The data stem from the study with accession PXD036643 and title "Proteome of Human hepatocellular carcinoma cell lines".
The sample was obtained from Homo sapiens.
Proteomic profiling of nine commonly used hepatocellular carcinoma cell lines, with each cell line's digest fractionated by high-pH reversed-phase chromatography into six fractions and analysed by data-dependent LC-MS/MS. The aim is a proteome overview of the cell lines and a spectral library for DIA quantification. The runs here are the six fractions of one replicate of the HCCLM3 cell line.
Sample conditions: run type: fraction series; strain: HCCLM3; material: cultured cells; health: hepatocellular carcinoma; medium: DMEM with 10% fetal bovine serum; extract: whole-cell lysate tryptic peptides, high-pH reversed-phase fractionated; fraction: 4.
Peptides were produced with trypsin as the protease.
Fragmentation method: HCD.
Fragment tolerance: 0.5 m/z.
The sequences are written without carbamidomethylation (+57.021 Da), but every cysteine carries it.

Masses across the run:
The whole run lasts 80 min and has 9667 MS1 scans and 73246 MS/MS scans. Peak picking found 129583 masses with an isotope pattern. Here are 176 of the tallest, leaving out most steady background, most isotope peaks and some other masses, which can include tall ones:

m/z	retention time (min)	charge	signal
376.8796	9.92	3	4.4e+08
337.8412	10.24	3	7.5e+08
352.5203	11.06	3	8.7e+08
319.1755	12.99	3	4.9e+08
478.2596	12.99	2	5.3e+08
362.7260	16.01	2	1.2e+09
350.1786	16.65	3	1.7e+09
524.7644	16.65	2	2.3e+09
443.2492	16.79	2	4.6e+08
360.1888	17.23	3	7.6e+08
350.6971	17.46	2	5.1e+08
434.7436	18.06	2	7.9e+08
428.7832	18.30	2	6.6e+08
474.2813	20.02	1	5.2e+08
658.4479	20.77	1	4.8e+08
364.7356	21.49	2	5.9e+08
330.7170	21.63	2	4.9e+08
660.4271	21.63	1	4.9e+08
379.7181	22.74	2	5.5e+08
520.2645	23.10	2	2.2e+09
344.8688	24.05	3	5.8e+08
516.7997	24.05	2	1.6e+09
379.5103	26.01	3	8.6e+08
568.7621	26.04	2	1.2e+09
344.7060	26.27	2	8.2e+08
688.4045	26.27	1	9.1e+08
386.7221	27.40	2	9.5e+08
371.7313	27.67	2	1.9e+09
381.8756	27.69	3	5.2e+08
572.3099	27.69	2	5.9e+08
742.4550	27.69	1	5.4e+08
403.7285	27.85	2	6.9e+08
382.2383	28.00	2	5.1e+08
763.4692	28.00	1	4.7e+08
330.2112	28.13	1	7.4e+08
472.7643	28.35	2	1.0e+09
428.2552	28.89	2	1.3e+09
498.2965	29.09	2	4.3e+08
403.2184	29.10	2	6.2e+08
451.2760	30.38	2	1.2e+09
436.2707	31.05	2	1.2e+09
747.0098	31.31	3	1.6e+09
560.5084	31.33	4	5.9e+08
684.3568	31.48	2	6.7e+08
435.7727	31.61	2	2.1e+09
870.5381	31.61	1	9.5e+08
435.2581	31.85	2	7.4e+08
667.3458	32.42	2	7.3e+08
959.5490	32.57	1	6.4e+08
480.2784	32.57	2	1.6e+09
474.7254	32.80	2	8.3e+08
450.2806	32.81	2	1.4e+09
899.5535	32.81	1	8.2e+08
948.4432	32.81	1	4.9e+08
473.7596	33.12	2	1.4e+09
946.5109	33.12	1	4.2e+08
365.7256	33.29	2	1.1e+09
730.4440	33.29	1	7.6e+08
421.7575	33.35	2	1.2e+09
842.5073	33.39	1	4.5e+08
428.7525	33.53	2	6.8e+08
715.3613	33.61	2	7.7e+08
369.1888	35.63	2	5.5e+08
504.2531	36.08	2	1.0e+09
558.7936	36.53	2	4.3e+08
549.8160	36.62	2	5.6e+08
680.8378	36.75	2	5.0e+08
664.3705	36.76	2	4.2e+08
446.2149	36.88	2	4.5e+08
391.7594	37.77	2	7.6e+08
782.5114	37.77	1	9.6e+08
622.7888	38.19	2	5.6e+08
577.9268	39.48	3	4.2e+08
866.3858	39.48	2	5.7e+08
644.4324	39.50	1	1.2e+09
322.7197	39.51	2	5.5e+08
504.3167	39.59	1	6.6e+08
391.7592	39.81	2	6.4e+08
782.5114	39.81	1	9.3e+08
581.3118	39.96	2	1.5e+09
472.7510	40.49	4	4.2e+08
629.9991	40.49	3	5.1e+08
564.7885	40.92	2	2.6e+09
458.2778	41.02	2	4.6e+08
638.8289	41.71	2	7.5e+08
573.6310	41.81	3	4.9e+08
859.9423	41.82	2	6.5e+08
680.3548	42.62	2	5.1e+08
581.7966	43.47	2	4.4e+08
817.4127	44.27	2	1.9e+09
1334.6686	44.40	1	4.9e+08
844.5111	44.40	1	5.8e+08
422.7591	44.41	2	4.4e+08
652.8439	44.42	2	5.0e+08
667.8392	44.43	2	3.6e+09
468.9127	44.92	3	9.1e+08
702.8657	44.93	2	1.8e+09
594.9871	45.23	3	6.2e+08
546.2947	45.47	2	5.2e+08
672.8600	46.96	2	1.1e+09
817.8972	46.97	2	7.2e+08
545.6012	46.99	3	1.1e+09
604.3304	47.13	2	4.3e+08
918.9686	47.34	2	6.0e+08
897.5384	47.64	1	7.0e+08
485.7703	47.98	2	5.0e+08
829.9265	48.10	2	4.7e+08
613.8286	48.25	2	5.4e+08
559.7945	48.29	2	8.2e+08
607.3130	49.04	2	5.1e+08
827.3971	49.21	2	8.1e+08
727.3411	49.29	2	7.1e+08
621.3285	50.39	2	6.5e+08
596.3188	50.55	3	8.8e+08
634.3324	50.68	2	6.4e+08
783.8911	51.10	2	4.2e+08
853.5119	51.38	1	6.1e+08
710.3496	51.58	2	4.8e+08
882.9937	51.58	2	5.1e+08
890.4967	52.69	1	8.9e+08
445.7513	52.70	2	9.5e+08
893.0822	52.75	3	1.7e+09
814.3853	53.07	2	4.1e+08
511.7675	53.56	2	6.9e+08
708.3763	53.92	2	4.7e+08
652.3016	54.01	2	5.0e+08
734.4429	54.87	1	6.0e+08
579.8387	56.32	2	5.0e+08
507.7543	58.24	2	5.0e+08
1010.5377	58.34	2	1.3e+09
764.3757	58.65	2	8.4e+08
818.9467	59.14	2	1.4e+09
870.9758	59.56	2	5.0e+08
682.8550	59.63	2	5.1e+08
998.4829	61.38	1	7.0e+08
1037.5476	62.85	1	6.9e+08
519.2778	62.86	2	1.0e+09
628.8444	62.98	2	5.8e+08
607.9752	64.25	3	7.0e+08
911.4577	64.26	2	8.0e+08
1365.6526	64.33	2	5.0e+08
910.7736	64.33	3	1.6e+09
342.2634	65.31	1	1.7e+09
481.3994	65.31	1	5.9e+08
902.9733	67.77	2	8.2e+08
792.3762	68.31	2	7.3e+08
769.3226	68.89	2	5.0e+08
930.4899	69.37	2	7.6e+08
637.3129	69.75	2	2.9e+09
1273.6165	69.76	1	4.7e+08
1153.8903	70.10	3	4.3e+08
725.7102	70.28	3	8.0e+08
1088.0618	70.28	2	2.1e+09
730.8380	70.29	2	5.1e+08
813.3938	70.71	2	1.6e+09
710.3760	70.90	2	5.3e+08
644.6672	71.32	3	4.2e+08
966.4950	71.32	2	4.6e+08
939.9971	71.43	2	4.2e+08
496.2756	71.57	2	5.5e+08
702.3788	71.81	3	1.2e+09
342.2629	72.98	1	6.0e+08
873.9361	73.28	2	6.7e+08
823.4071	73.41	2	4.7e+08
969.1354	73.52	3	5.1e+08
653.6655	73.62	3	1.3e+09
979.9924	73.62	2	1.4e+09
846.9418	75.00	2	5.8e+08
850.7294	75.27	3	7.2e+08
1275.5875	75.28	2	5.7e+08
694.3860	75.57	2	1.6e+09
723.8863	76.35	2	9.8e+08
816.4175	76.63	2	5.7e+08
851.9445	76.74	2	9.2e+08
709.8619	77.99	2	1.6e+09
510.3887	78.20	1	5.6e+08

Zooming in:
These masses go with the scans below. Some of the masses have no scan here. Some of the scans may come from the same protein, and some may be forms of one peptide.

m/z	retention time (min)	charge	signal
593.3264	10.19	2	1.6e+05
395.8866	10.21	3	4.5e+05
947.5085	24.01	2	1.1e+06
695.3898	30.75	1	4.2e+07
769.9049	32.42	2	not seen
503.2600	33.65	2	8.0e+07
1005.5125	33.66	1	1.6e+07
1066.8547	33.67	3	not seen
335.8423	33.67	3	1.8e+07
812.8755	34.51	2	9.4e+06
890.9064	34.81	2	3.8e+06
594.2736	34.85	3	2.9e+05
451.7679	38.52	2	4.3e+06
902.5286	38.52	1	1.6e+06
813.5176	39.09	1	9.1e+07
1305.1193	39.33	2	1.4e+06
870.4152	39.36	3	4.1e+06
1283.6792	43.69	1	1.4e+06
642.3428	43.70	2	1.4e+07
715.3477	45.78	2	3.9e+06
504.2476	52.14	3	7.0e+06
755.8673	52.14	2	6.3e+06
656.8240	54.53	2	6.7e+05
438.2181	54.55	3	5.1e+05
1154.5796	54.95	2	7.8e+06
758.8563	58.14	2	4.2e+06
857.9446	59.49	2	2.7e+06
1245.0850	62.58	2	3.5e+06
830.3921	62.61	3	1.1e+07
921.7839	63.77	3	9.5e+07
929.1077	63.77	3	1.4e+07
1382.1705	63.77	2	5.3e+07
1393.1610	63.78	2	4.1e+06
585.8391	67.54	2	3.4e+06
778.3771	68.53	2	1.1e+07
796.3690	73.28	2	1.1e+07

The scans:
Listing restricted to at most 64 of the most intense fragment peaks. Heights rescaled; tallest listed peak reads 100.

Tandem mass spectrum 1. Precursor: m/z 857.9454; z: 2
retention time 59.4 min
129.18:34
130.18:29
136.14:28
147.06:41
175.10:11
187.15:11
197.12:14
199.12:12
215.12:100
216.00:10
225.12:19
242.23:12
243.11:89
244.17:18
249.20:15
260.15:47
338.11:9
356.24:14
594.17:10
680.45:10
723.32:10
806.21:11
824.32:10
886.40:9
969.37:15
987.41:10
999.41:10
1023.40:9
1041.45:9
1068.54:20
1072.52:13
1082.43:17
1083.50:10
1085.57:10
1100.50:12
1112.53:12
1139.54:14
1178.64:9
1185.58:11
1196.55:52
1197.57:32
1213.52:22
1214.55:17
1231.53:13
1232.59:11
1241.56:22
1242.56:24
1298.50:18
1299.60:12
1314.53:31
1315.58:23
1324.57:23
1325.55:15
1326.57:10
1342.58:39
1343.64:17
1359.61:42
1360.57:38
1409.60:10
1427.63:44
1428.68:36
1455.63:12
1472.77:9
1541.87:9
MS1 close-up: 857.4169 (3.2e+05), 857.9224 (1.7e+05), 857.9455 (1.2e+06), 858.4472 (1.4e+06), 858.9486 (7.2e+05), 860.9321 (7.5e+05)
Labelled peaks: none
Call: not identified

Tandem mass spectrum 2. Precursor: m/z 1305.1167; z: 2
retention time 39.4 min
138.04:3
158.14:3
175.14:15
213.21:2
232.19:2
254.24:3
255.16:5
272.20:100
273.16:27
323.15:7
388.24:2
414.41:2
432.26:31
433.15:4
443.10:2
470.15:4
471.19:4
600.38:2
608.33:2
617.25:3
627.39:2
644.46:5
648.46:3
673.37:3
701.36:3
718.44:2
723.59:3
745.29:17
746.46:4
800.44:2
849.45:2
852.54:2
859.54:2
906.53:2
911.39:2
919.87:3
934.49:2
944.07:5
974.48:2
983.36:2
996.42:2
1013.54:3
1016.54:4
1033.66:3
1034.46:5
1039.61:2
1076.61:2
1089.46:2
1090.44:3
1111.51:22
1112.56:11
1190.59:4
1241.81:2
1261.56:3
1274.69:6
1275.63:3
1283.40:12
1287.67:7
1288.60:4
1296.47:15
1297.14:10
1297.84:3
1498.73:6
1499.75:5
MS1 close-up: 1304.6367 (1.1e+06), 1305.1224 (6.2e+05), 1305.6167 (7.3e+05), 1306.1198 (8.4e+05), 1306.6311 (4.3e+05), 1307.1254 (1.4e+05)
Labelled peaks:
- 175.14: y1
- 232.19: y2
- 432.26: y4
- 644.46: y6
- 906.53: y8
- 1076.61: y10
- 1498.73: y14
- 1190.59: y21 2+
- 608.33: b5
- 745.29: b6
- 859.54: b7
- 996.42: b8
- 1111.51: b9
- 158.14: y1-NH3
- 627.39: y6-NH3
- 213.21: b2-NH3
- 1296.47: p-H2O 2+
- 433.15: y4 isotope
- 746.46: b6 isotope
- 1112.56: b9 isotope
- 1499.75: y14 isotope
Call: KTHIQDNHDGTYTVAYVPDVTGR + a sodium ion in place of a proton (+21.982 Da) (site open)
Est. probability: 90%
From: Filamin-A (FLNA, P21333)

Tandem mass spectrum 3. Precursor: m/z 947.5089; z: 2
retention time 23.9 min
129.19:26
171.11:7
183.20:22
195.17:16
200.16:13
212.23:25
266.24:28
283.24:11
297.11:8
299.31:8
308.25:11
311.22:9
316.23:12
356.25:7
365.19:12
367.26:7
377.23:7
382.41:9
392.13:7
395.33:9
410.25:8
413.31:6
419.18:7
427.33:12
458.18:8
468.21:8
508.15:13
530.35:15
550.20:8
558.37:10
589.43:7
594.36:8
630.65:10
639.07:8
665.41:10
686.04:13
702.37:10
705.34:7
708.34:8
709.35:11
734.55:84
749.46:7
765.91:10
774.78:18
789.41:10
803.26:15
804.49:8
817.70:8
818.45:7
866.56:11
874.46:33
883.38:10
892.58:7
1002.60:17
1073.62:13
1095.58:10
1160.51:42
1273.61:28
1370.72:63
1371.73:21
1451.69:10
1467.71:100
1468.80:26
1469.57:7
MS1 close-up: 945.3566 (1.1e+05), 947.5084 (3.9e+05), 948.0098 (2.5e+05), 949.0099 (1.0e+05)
Labelled peaks:
- 558.37: y5
- 702.37: y7
- 803.26: y8
- 874.46: y9
- 1160.51: y12
- 1273.61: y13
- 1370.72: y14
- 686.04: y14 2+
- 1467.71: y15
- 883.38: y18 2+
- 299.31: b3
- 427.33: b4
- 734.55: b7
- 892.58: b9
- 356.25: y3-NH3
- 410.25: b4-NH3
- 200.16: a2
- 1002.60: y10 or b10-H2O
- 1073.62: y11 or b11-H2O
- 1371.73: y14 isotope
- 1468.80: y15 isotope
Call: KVAQPPLSAQATGSGQPTR
Est. probability: 98%
From: E3 ubiquitin-protein ligase ZNF598 (ZNF598, Q86UK7)

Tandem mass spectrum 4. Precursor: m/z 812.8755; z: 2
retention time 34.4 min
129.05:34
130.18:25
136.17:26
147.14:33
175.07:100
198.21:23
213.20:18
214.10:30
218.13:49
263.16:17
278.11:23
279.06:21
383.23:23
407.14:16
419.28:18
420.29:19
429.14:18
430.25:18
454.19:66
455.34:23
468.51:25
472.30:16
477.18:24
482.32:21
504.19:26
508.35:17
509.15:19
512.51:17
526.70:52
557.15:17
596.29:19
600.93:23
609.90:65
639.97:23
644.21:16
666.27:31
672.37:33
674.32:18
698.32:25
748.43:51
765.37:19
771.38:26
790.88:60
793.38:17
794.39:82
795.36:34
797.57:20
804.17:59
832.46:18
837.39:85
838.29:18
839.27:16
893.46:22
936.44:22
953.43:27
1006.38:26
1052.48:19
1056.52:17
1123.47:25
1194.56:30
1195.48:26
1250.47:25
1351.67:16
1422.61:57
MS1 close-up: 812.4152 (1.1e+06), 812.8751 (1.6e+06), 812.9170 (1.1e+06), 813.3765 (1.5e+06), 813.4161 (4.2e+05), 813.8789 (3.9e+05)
Labelled peaks: none
Call: unidentified

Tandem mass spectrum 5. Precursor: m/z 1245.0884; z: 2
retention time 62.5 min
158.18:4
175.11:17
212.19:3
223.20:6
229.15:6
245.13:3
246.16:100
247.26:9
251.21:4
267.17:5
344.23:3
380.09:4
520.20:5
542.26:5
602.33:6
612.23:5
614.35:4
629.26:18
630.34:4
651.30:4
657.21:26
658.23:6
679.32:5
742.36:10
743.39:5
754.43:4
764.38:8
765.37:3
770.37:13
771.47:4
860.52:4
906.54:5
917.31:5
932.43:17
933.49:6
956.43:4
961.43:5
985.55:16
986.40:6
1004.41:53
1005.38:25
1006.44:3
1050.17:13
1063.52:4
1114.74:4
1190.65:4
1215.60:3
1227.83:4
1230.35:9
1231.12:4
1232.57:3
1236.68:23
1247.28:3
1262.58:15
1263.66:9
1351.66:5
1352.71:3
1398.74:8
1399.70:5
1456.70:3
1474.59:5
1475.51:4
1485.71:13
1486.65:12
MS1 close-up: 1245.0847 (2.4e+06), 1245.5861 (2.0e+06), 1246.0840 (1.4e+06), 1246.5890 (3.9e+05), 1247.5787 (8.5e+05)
Labelled peaks:
- 175.11: y1
- 246.16: y2
- 602.33: y6
- 956.43: y10
- 651.30: y13 2+
- 1398.74: y14
- 1485.71: y15
- 860.52: y17 2+
- 985.55: y19 2+
- 1050.17: y20 2+
- 1114.74: y21 2+
- 520.20: b4
- 657.21: b5
- 770.37: b6
- 1004.41: b8
- 158.18: y1-NH3
- 229.15: y2-NH3
- 344.23: y3-NH3
- 245.13: b2-NH3
- 629.26: a5
- 1063.52: a9
- 742.36: a6 or y8-H2O
- 658.23: b5 isotope
- 771.47: b6 isotope
- 1005.38: b8 isotope
- 1399.70: y14 isotope
- 1486.65: y15 isotope
Call: FNEEHIPDSPFVVPVASPSGDAR + a sodium ion in place of a proton (+21.982 Da) (site open)
Est. probability: 90%
From: Filamin-A (FLNA, P21333)

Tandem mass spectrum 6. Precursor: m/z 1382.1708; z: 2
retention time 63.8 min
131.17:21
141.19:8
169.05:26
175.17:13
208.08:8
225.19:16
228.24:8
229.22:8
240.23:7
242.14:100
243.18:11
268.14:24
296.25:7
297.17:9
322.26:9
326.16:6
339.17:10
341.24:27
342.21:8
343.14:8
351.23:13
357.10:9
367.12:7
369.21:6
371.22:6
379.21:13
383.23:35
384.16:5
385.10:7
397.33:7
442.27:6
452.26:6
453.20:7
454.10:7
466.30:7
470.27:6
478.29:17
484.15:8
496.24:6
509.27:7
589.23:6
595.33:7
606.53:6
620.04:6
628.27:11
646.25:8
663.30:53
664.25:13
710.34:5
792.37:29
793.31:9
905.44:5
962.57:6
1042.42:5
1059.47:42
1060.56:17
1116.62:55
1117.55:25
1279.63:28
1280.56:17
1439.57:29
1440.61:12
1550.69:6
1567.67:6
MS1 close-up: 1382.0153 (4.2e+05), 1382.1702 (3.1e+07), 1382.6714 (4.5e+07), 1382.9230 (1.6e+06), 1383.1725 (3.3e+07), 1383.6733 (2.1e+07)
Labelled peaks:
- 175.17: y1
- 322.26: y2
- 478.29: y4
- 606.53: y5
- 663.30: y6
- 792.37: y7
- 905.44: y8
- 962.57: y9
- 1059.47: y10
- 1116.62: y11
- 1279.63: y12
- 1439.57: y13
- 1567.67: y14
- 242.14: b2
- 341.24: b3
- 470.27: b4
- 589.23: y5-NH3
- 646.25: y6-NH3
- 1550.69: y14-NH3
- 225.19: b2-NH3
- 452.26: b4-H2O
- 453.20: b4-NH3
- 442.27: a4
- 664.25: y6 isotope
- 793.31: y7 isotope
- 1060.56: y10 isotope
- 1117.55: y11 isotope
- 1280.56: y12 isotope
- 1440.61: y13 isotope
Call: LQVEPAVDTSGVQCYGPGIEGQGVFR
Est. probability: 99%
From: Filamin-A (FLNA, P21333)

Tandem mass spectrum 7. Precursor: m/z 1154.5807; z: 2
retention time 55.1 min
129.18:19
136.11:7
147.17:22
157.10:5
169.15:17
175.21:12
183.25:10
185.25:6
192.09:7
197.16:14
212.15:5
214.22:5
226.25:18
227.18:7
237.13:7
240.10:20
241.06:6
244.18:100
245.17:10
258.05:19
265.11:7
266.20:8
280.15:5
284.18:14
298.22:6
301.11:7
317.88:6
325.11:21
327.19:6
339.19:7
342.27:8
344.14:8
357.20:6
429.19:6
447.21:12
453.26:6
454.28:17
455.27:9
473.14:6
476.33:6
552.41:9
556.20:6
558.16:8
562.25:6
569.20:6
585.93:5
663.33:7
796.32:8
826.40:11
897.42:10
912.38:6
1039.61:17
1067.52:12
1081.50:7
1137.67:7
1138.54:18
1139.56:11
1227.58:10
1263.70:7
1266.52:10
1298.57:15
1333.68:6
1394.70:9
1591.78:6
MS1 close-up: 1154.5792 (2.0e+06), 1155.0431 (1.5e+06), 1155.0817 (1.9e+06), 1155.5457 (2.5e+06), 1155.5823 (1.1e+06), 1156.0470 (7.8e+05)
Labelled peaks:
- 147.17: y1
- 244.18: y2
- 357.20: y3
- 454.28: y4
- 1591.78: y16
- 796.32: y16 2+
- 265.11: b2
- 129.18: y1-H2O
- 226.25: y2-H2O
- 339.19: y3-H2O
- 1263.70: y12-H2O
- 344.14: b3-H2O
- 237.13: a2
Call: YTPVQQGPVGVNVTYGGDPIPK plus a sodium ion in place of a proton (+21.982 Da), site not determined
Est. probability: 40%
From: Filamin-A (FLNA, P21333), if the peptide is right

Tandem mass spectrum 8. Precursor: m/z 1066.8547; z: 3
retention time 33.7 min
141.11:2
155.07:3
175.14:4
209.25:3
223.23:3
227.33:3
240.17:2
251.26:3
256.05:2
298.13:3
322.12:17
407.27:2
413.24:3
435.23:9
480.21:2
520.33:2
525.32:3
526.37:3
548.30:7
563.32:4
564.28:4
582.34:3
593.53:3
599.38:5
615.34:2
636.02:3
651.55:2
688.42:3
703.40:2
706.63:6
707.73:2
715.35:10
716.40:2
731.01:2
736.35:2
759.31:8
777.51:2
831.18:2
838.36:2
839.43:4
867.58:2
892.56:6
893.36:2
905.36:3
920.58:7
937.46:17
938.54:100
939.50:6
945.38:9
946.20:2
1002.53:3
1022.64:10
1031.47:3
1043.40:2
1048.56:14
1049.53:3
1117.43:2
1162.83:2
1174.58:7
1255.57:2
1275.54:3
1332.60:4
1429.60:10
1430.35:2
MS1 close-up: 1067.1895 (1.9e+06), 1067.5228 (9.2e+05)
Labelled peaks:
- 175.14: y1
- 413.24: y3
- 599.38: y5
- 759.31: y6
- 945.38: y8
- 1117.43: y10
- 1174.58: y11
- 1275.54: y12
- 1332.60: y13
- 1429.60: y14
- 715.35: y14 2+
- 322.12: b3
- 435.23: b4
- 548.30: b5
- 777.51: b8
- 525.32: y4-NH3
- 1043.40: y9-NH3
- 688.42: b7-H2O
- 407.27: a4
- 946.20: y8 isotope
Call: LAHLLASAQKEPEAAAPAPGTGGDSVCGETHR
Est. probability: 99%
From: Golgin subfamily A member 2 (GOLGA2, Q08379)

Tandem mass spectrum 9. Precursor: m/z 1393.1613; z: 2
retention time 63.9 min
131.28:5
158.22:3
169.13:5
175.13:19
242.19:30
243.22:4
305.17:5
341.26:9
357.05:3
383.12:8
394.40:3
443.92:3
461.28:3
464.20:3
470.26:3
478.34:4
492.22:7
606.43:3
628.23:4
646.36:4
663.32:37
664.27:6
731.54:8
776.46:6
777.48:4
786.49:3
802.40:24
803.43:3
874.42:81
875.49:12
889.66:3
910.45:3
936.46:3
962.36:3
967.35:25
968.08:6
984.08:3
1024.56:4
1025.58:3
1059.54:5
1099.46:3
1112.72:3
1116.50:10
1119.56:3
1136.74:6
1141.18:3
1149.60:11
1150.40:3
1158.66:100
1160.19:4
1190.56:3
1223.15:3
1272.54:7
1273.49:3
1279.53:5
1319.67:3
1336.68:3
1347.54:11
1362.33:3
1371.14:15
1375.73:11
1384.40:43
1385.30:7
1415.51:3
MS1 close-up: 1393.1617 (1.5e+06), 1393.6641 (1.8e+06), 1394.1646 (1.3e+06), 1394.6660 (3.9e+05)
Labelled peaks: none
Call: no reliable match

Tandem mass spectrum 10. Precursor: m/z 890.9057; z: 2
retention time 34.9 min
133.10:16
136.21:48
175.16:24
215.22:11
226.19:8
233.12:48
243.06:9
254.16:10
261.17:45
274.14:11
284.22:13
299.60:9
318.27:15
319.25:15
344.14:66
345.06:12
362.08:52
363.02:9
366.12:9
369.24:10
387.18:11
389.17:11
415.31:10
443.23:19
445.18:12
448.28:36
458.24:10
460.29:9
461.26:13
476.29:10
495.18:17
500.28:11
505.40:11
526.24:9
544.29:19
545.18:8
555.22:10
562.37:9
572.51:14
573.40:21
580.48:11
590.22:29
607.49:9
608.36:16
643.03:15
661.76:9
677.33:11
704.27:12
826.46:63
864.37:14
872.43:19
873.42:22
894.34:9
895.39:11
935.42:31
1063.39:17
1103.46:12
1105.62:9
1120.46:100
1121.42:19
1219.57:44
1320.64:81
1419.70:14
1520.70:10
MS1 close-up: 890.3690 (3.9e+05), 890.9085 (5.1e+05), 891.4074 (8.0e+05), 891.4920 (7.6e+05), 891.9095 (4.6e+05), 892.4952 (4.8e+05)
Labelled peaks:
- 175.16: y1
- 590.22: y5
- 704.27: y6
- 864.37: y7
- 935.42: y8
- 1063.39: y9
- 1120.46: y10
- 1219.57: y11
- 1320.64: y12
- 1419.70: y13
- 1520.70: y14
- 261.17: b2
- 362.08: b3
- 461.26: b4
- 562.37: b5
- 389.17: y3-NH3
- 476.29: y4-NH3
- 1103.46: y10-NH3
- 243.06: b2-H2O
- 344.14: b3-H2O
- 443.23: b4-H2O
- 544.29: b5-H2O
- 233.12: a2
- 136.21: Imm-Y
- 363.02: b3 isotope
- 545.18: b5-H2O isotope
- 1121.42: y10 isotope
Call: PYTVTVGQACNPSACR
Est. probability: 99%
From: Filamin-A (FLNA, P21333)

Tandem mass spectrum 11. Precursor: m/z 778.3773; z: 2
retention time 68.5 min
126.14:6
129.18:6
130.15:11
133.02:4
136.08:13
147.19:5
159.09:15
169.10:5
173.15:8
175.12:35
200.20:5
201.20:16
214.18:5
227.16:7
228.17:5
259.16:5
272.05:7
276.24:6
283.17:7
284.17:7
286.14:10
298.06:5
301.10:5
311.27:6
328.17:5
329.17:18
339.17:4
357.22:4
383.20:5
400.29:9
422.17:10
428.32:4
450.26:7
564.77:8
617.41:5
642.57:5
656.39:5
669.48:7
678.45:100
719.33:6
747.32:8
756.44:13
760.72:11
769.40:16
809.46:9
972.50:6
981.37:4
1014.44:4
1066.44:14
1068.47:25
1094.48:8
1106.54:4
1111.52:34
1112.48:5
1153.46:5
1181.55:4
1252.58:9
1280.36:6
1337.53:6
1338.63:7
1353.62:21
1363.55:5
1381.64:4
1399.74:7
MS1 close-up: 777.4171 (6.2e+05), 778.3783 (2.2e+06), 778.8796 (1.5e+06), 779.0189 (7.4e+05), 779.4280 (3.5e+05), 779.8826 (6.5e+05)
Labelled peaks:
- 175.12: y1
- 276.24: y2
- 809.46: y6
- 564.77: y9 2+
- 678.45: y12 2+
- 201.20: b2
- 272.05: b3
- 329.17: b4
- 428.32: b5
- 747.32: b8
- 981.37: b10
- 1094.48: b11
- 1381.64: b13
- 259.16: y2-NH3
- 1014.44: y8-NH3
- 1111.52: y9-NH3
- 1338.63: y12-NH3
- 311.27: b4-H2O
- 1363.55: b13-H2O
- 173.15: a2
- 301.10: a4
- 400.29: a5
- 719.33: a8
- 1066.44: a11
- 1252.58: a12
- 1353.62: a13
- 769.40: p-H2O 2+
- 159.09: Imm-W
- 1112.48: y9-NH3 isotope
Call: AEAGVPAEFSIWTR, carrying a sodium ion in place of a proton (+21.982 Da) at an undetermined site
Est. probability: 90%
From: Filamin-A (FLNA, P21333)

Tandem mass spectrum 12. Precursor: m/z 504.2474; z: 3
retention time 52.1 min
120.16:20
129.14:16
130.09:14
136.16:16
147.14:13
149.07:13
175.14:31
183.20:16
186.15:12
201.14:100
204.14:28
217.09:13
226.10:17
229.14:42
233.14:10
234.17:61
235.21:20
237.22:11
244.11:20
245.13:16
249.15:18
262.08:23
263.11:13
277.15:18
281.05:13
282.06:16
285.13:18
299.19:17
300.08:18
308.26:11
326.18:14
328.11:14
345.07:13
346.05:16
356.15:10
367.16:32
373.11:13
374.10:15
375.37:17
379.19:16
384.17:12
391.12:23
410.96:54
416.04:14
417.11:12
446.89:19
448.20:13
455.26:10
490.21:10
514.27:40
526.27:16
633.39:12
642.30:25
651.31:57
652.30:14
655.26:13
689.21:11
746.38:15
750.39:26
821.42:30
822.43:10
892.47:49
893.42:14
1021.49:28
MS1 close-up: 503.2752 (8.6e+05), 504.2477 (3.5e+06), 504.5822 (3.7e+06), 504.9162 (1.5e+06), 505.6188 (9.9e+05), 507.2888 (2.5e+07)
Labelled peaks:
- 147.14: y1
- 204.14: y2
- 367.16: y3
- 514.27: y4
- 651.31: y5
- 750.39: y6
- 821.42: y7
- 410.96: y7 2+
- 892.47: y8
- 446.89: y8 2+
- 1021.49: y9
- 642.30: y11 2+
- 229.14: b2
- 490.21: b4
- 129.14: y1-H2O
- 186.15: y2-H2O
- 201.14: a2
- 326.18: y5 2+ or b3-NH3
- 120.16: Imm-F
- 136.16: Imm-Y
- 652.30: y5 isotope
- 822.43: y7 isotope
- 893.42: y8 isotope
Call: VENFEAAVHFYGK
Est. probability: 99%
From: Small glutamine-rich tetratricopeptide repeat-containing protein alpha (SGTA, O43765)

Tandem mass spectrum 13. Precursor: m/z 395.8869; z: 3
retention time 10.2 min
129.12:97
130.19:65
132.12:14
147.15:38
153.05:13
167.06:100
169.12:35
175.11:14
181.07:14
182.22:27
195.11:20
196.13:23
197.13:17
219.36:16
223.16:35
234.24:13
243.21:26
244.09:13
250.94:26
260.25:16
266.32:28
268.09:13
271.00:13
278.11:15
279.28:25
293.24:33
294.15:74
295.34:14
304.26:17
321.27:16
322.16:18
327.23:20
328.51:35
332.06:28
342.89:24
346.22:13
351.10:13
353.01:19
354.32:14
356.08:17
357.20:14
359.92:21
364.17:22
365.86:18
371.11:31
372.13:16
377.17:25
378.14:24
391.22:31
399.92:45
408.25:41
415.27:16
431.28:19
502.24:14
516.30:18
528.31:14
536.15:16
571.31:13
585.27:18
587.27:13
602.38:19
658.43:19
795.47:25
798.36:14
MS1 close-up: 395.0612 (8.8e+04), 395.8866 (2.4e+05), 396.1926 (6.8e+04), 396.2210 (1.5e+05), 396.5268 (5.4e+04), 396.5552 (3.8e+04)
Labelled peaks:
- 147.15: y1
- 260.25: y2
- 516.30: y5
- 250.94: b4 2+
- 279.28: b5 2+
- 798.36: b8
- 399.92: b8 2+
- 129.12: y1-H2O
- 371.11: b3 or b7 2+
Call: KELEGLAGQLQ
Est. probability: 95%
From: Golgin subfamily A member 2 (GOLGA2, Q08379)

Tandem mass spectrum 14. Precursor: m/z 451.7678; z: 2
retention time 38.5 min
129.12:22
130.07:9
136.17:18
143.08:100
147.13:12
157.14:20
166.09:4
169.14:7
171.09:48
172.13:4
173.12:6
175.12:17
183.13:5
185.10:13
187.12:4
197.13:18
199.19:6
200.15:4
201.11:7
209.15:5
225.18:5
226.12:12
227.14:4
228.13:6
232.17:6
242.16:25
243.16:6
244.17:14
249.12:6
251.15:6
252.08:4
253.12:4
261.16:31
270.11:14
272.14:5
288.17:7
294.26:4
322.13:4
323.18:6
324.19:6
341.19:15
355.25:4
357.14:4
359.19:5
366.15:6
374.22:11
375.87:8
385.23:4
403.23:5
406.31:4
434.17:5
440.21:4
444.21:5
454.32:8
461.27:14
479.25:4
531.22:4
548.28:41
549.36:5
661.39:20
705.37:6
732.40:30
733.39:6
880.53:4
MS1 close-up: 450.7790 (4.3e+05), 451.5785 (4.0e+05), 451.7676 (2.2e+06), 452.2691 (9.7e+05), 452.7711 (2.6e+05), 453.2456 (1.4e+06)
Labelled peaks:
- 147.13: y1
- 261.16: y2
- 374.22: y3
- 461.27: y4
- 548.28: y5
- 661.39: y6
- 732.40: y7
- 171.09: b2
- 242.16: b3
- 355.25: b4
- 129.12: y1-H2O
- 244.17: y2-NH3
- 444.21: y4-NH3
- 143.08: a2
- 549.36: y5 isotope
- 733.39: y7 isotope
Call: GLALSSLNK
Est. probability: 99%
From: Small glutamine-rich tetratricopeptide repeat-containing protein alpha (SGTA, O43765)

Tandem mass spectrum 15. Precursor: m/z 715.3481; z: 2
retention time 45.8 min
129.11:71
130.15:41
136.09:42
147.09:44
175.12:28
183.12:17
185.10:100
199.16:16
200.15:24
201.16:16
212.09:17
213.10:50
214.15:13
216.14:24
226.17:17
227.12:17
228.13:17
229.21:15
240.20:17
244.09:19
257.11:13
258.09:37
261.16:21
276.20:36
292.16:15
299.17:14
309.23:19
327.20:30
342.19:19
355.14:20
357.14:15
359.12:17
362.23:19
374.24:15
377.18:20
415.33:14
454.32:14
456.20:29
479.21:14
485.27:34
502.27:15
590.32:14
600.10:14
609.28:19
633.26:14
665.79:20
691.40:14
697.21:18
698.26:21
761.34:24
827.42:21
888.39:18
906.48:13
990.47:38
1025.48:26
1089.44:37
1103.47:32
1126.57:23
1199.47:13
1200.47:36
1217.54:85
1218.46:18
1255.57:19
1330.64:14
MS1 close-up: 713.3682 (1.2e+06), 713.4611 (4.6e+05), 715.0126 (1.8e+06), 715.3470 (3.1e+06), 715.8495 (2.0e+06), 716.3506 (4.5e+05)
Labelled peaks:
- 147.09: y1
- 276.20: y2
- 377.18: y3
- 990.47: y8
- 1103.47: y9
- 1217.54: y10
- 609.28: y10 2+
- 1330.64: y11
- 665.79: y11 2+
- 213.10: b2
- 327.20: b3
- 691.40: b6
- 906.48: b8
- 129.11: y1-H2O
- 258.09: y2-H2O
- 1200.47: y10-NH3
- 309.23: b3-H2O
- 888.39: b8-H2O
- 185.10: a2
- 299.17: a3
- 1025.48: a9
- 1126.57: a10
- 1255.57: a11
- 1218.46: y10 isotope
Call: VINLNDNTFTEK, carrying a sodium ion in place of a proton (+21.982 Da) at an undetermined site
Est. probability: 90%
From: Ran GTPase-activating protein 1 (RANGAP1, P46060)

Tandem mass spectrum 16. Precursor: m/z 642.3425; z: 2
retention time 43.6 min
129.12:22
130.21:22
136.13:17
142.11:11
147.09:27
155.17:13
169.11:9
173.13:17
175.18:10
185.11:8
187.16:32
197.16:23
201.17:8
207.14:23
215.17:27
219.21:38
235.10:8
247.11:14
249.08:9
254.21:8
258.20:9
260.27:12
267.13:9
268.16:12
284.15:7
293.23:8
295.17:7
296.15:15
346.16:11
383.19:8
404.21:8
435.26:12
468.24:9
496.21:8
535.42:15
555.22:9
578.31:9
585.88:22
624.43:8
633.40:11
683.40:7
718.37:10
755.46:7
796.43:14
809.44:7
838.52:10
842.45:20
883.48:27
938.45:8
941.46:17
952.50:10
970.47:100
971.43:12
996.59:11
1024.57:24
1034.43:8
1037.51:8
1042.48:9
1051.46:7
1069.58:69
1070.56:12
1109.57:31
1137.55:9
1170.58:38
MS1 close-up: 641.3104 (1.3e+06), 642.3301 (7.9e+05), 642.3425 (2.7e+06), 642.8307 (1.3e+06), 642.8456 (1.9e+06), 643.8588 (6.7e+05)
Labelled peaks:
- 147.09: y1
- 260.27: y2
- 404.21: y4
- 555.22: y5
- 683.40: y6
- 796.43: y7
- 883.48: y8
- 970.47: y9
- 1069.58: y10
- 535.42: y10 2+
- 1170.58: y11
- 585.88: y11 2+
- 215.17: b2
- 1024.57: b10
- 1137.55: b11
- 129.12: y1-H2O
- 952.50: y9-H2O
- 1051.46: y10-H2O
- 197.16: b2-H2O
- 296.15: b3-H2O
- 383.19: b4-H2O
- 187.16: a2
- 1109.57: a11
- 633.40: p-H2O 2+
- 971.43: y9 isotope
- 1070.56: y10 isotope
Call: LTVSSLQESGLK + a sodium ion in place of a proton (+21.982 Da) (site open)
Est. probability: 90%
From: Filamin-A (FLNA, P21333)

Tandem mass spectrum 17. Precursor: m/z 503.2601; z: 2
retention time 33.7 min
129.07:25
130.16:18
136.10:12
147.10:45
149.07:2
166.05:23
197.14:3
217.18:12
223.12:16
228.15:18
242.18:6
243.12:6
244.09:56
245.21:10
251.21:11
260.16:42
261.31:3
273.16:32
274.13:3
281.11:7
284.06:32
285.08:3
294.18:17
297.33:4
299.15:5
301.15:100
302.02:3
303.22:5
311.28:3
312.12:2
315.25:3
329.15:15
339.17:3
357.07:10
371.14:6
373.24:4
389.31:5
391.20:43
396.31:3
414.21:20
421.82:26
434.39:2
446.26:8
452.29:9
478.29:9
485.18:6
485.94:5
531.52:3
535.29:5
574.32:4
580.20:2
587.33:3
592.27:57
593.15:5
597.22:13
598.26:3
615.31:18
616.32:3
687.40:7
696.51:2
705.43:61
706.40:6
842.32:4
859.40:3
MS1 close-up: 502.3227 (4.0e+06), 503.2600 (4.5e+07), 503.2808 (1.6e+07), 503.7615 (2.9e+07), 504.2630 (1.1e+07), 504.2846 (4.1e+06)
Labelled peaks:
- 147.10: y1
- 294.18: y2
- 391.20: y3
- 478.29: y4
- 535.29: y5
- 592.27: y6
- 705.43: y7
- 421.82: y8 2+
- 301.15: b2
- 414.21: b3
- 615.31: b6
- 859.40: b8
- 129.07: y1-H2O
- 373.24: y3-H2O
- 574.32: y6-H2O
- 687.40: y7-H2O
- 396.31: b3-H2O
- 597.22: b6-H2O
- 273.16: a2
- 587.33: a6
- 593.15: y6 isotope
- 598.26: b6-H2O isotope
- 616.32: b6 isotope
- 706.40: y7 isotope
Call: YHIGGSPFK
Est. probability: 99%
From: Filamin-A (FLNA, P21333)

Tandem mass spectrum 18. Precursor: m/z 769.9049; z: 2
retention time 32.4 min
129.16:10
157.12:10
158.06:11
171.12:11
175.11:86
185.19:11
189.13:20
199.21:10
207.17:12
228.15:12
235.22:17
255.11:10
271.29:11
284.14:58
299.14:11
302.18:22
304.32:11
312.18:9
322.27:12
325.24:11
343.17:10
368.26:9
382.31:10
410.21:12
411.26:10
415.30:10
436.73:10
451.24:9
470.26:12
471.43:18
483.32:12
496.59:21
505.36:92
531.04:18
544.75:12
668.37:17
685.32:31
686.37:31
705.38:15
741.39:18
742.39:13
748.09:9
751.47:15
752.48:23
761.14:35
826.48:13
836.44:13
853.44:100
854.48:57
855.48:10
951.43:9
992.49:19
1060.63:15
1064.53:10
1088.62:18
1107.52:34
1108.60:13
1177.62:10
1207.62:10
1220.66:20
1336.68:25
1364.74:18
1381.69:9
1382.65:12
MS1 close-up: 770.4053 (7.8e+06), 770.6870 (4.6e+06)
Labelled peaks:
- 175.11: y1
- 451.24: y3
- 685.32: y5
- 853.44: y7
- 505.36: y8 2+
- 189.13: b2
- 302.18: b3
- 415.30: b4
- 686.37: b6
- 951.43: b9
- 1088.62: b10
- 1364.74: b12
- 157.12: y1-H2O
- 158.06: y1-NH3
- 992.49: y8-NH3
- 1107.52: y9-NH3
- 1220.66: y10-NH3
- 171.12: b2-H2O
- 284.14: b3-H2O
- 668.37: b6-H2O
- 826.48: a8
- 1060.63: a10
- 1207.62: a11
- 1336.68: a12
- 836.44: b8-H2O or y7-NH3
- 761.14: p-H2O 2+
- 1108.60: y9-NH3 isotope
Call: STLIDRPAPHFER
Est. probability: 99%
From: Band 4.1-like protein 2 (EPB41L2, O43491)

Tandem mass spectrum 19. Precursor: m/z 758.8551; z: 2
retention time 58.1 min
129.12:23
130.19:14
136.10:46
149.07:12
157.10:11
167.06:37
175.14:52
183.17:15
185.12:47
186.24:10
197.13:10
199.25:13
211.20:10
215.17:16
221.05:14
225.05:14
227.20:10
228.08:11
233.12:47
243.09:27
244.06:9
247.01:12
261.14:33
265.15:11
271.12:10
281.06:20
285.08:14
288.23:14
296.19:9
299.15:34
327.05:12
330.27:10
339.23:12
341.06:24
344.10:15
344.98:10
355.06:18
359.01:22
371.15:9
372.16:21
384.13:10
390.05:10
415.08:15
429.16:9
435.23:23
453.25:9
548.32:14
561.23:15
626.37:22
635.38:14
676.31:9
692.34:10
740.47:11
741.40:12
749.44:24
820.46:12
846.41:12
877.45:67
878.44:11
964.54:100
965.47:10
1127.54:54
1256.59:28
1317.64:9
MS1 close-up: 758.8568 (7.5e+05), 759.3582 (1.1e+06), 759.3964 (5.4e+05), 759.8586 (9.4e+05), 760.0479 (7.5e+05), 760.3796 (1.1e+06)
Labelled peaks:
- 175.14: y1
- 288.23: y2
- 435.23: y3
- 548.32: y4
- 635.38: y5
- 749.44: y6
- 820.46: y7
- 877.45: y8
- 964.54: y9
- 1127.54: y10
- 1256.59: y11
- 261.14: b2
- 390.05: b3
- 157.10: y1-H2O
- 271.12: y2-NH3
- 243.09: b2-H2O
- 372.16: b3-H2O
- 233.12: a2
- 136.10: Imm-Y
- 878.44: y8 isotope
- 965.47: y9 isotope
Call: EMEYSGANSIFLR
Est. probability: 99%
From: Bystin (BYSL, Q13895)

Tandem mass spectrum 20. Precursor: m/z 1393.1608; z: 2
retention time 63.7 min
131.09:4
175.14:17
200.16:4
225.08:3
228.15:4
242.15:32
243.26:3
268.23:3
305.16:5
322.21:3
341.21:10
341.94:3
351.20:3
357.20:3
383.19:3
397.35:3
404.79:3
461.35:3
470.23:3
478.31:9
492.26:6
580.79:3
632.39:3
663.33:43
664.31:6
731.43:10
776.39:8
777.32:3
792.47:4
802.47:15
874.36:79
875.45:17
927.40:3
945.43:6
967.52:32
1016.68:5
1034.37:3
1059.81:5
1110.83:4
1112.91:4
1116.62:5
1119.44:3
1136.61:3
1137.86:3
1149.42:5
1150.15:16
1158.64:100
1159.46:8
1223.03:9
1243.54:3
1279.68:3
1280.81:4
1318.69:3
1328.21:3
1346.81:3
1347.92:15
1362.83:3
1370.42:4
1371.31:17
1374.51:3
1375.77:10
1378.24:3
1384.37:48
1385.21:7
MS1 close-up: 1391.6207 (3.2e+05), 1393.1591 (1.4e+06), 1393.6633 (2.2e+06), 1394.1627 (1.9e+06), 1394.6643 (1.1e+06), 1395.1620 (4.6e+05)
Against scan 6, the neutral mass is about 21.98 Da heavier. The peaks in common include that scan's b3, y1, y2, y4, y6, y7, y11 and y12. Moved by the same mass: scan 6's b4 to 492.26.
Labelled peaks:
- 175.14: y1
- 322.21: y2
- 478.31: y4
- 663.33: y6
- 792.47: y7
- 1116.62: y11
- 1279.68: y12
- 1223.03: y23 2+
- 242.15: b2
- 341.21: b3
- 492.26: b4
- 874.36: b8
- 1119.44: b11
- 305.16: y2-NH3
- 461.35: y4-NH3
- 945.43: y9-NH3
- 225.08: b2-NH3
- 632.39: a6
- 731.43: a7
- 1318.69: a13
- 1384.37: p-H2O 2+
- 664.31: y6 isotope
- 875.45: b8 isotope
Call: LQVEPAVDTSGVQCYGPGIEGQGVFR with a sodium ion in place of a proton (+21.982 Da) (unlocalised)
Est. probability: 90%
From: Filamin-A (FLNA, P21333)

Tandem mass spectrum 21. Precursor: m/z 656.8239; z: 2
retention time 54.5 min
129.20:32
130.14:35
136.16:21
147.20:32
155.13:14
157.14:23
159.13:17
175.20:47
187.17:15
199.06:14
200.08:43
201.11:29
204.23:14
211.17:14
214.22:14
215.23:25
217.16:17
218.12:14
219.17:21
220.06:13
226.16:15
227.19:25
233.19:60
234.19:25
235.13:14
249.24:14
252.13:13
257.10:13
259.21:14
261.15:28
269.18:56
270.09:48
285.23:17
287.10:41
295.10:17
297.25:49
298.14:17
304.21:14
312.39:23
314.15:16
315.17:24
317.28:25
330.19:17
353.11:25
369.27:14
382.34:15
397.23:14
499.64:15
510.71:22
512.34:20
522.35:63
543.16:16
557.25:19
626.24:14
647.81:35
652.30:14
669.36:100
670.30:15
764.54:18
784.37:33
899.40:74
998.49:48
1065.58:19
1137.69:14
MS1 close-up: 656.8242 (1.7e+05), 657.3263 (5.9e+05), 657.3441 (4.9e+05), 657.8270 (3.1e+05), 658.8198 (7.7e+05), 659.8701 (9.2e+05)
Labelled peaks:
- 175.20: y1
- 522.35: y4
- 669.36: y5
- 784.37: y6
- 899.40: y7
- 998.49: y8
- 315.17: b2
- 157.14: y1-H2O
- 295.10: y2-NH3
- 652.30: y5-NH3
- 397.23: b3-NH3
- 626.24: b5-H2O
- 287.10: a2
- 647.81: p-H2O 2+
- 159.13: Imm-W
- 670.30: y5 isotope
Call: QWVDDFPLHR
Est. probability: 99%
From: Krev interaction trapped protein 1 (KRIT1, O00522)

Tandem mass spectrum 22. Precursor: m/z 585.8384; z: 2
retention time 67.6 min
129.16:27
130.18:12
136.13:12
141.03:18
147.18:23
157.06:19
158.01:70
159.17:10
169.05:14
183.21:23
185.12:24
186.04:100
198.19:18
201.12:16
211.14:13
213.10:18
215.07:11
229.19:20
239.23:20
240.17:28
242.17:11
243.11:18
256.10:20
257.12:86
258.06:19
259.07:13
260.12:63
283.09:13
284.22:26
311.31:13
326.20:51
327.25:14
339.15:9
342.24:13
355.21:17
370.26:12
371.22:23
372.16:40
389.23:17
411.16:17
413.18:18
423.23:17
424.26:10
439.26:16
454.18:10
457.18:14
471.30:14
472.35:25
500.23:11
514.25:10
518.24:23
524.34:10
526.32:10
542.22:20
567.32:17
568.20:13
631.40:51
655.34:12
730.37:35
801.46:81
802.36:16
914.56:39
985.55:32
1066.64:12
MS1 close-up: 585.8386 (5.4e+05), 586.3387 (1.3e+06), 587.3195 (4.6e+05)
Labelled peaks:
- 147.18: y1
- 260.12: y2
- 389.23: y3
- 518.24: y4
- 631.40: y5
- 730.37: y6
- 801.46: y7
- 914.56: y8
- 985.55: y9
- 186.04: b2
- 257.12: b3
- 370.26: b4
- 242.17: y2-H2O
- 243.11: y2-NH3
- 371.22: y3-H2O
- 372.16: y3-NH3
- 500.23: y4-H2O
- 169.05: b2-NH3
- 240.17: b3-NH3
- 423.23: b5-H2O
- 158.01: a2
- 229.19: a3
- 342.24: a4
- 413.18: a5
- 802.36: y7 isotope
Call: NAAIAVLEELK
Est. probability: 99%
From: Double-stranded RNA-binding protein Staufen homolog 1 (STAU1, O95793)

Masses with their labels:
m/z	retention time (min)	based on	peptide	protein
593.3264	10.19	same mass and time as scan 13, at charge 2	KELEGLAGQLQ	GOLGA2
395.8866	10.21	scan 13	KELEGLAGQLQ	GOLGA2
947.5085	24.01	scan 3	KVAQPPLSAQATGSGQPTR	ZNF598
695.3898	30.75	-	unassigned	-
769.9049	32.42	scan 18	STLIDRPAPHFER	EPB41L2
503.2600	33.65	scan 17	YHIGGSPFK	FLNA
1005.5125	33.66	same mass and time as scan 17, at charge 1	YHIGGSPFK	FLNA
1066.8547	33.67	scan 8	LAHLLASAQKEPEAAAPAPGTGGDSVCGETHR	GOLGA2
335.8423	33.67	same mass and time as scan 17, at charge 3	YHIGGSPFK	FLNA
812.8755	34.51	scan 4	unassigned	-
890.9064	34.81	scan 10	PYTVTVGQACNPSACR	FLNA
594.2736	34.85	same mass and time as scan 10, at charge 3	PYTVTVGQACNPSACR	FLNA
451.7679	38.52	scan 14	GLALSSLNK	SGTA
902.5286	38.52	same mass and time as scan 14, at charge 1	GLALSSLNK	SGTA
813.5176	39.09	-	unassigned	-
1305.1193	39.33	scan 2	KTHIQDNHDGTYTVAYVPDVTGR plus a sodium ion in place of a proton (+21.982 Da), site not determined	FLNA
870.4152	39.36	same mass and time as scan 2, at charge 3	KTHIQDNHDGTYTVAYVPDVTGR with a sodium ion in place of a proton (+21.982 Da); the site is not settled	FLNA
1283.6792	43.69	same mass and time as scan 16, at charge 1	LTVSSLQESGLK with a sodium ion in place of a proton (+21.982 Da) (unlocalised)	FLNA
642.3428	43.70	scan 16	LTVSSLQESGLK + a sodium ion in place of a proton (+21.982 Da) (site open)	FLNA
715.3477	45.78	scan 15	VINLNDNTFTEK with a sodium ion in place of a proton (+21.982 Da); the site is not settled	RANGAP1
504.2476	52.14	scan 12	VENFEAAVHFYGK	SGTA
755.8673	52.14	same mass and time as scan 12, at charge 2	VENFEAAVHFYGK	SGTA
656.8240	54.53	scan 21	QWVDDFPLHR	KRIT1
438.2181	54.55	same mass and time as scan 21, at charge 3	QWVDDFPLHR	KRIT1
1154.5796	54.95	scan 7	YTPVQQGPVGVNVTYGGDPIPK + a sodium ion in place of a proton (+21.982 Da) (site open) (only a guess)	FLNA, if the peptide is right
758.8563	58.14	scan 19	EMEYSGANSIFLR	BYSL
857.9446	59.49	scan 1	unassigned	-
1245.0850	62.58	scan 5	FNEEHIPDSPFVVPVASPSGDAR + a sodium ion in place of a proton (+21.982 Da) (site open)	FLNA
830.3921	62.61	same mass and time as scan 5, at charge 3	FNEEHIPDSPFVVPVASPSGDAR with a sodium ion in place of a proton (+21.982 Da); the site is not settled	FLNA
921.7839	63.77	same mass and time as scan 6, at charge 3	LQVEPAVDTSGVQCYGPGIEGQGVFR	FLNA
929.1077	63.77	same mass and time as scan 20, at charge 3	LQVEPAVDTSGVQCYGPGIEGQGVFR plus a sodium ion in place of a proton (+21.982 Da), site not determined	FLNA
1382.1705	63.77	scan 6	LQVEPAVDTSGVQCYGPGIEGQGVFR	FLNA
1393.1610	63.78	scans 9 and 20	LQVEPAVDTSGVQCYGPGIEGQGVFR with a sodium ion in place of a proton (+21.982 Da) (unlocalised)	FLNA
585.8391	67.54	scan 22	NAAIAVLEELK	STAU1
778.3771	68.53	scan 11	AEAGVPAEFSIWTR + a sodium ion in place of a proton (+21.982 Da) (site open)	FLNA
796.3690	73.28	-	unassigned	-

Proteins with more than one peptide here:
- Scans 2, 5, 6, 10, 11, 16, 17 and 20: 7 peptides of Filamin-A (FLNA, P21333). These scans cover residues 469-484, 1247-1272, 1593-1615, 2251-2264, 2311-2333, 2335-2346 and 2505-2513 of its 2647 residues. Scan 7 may belong here too.
- Scans 8 and 13: 2 peptides of Golgin subfamily A member 2 (GOLGA2, Q08379). These scans cover residues 474-484 and 768-799 of its 1002 residues.
- Scans 12 and 14: 2 peptides of Small glutamine-rich tetratricopeptide repeat-containing protein alpha (SGTA, O43765). These scans cover residues 104-116 and 166-174 of its 313 residues.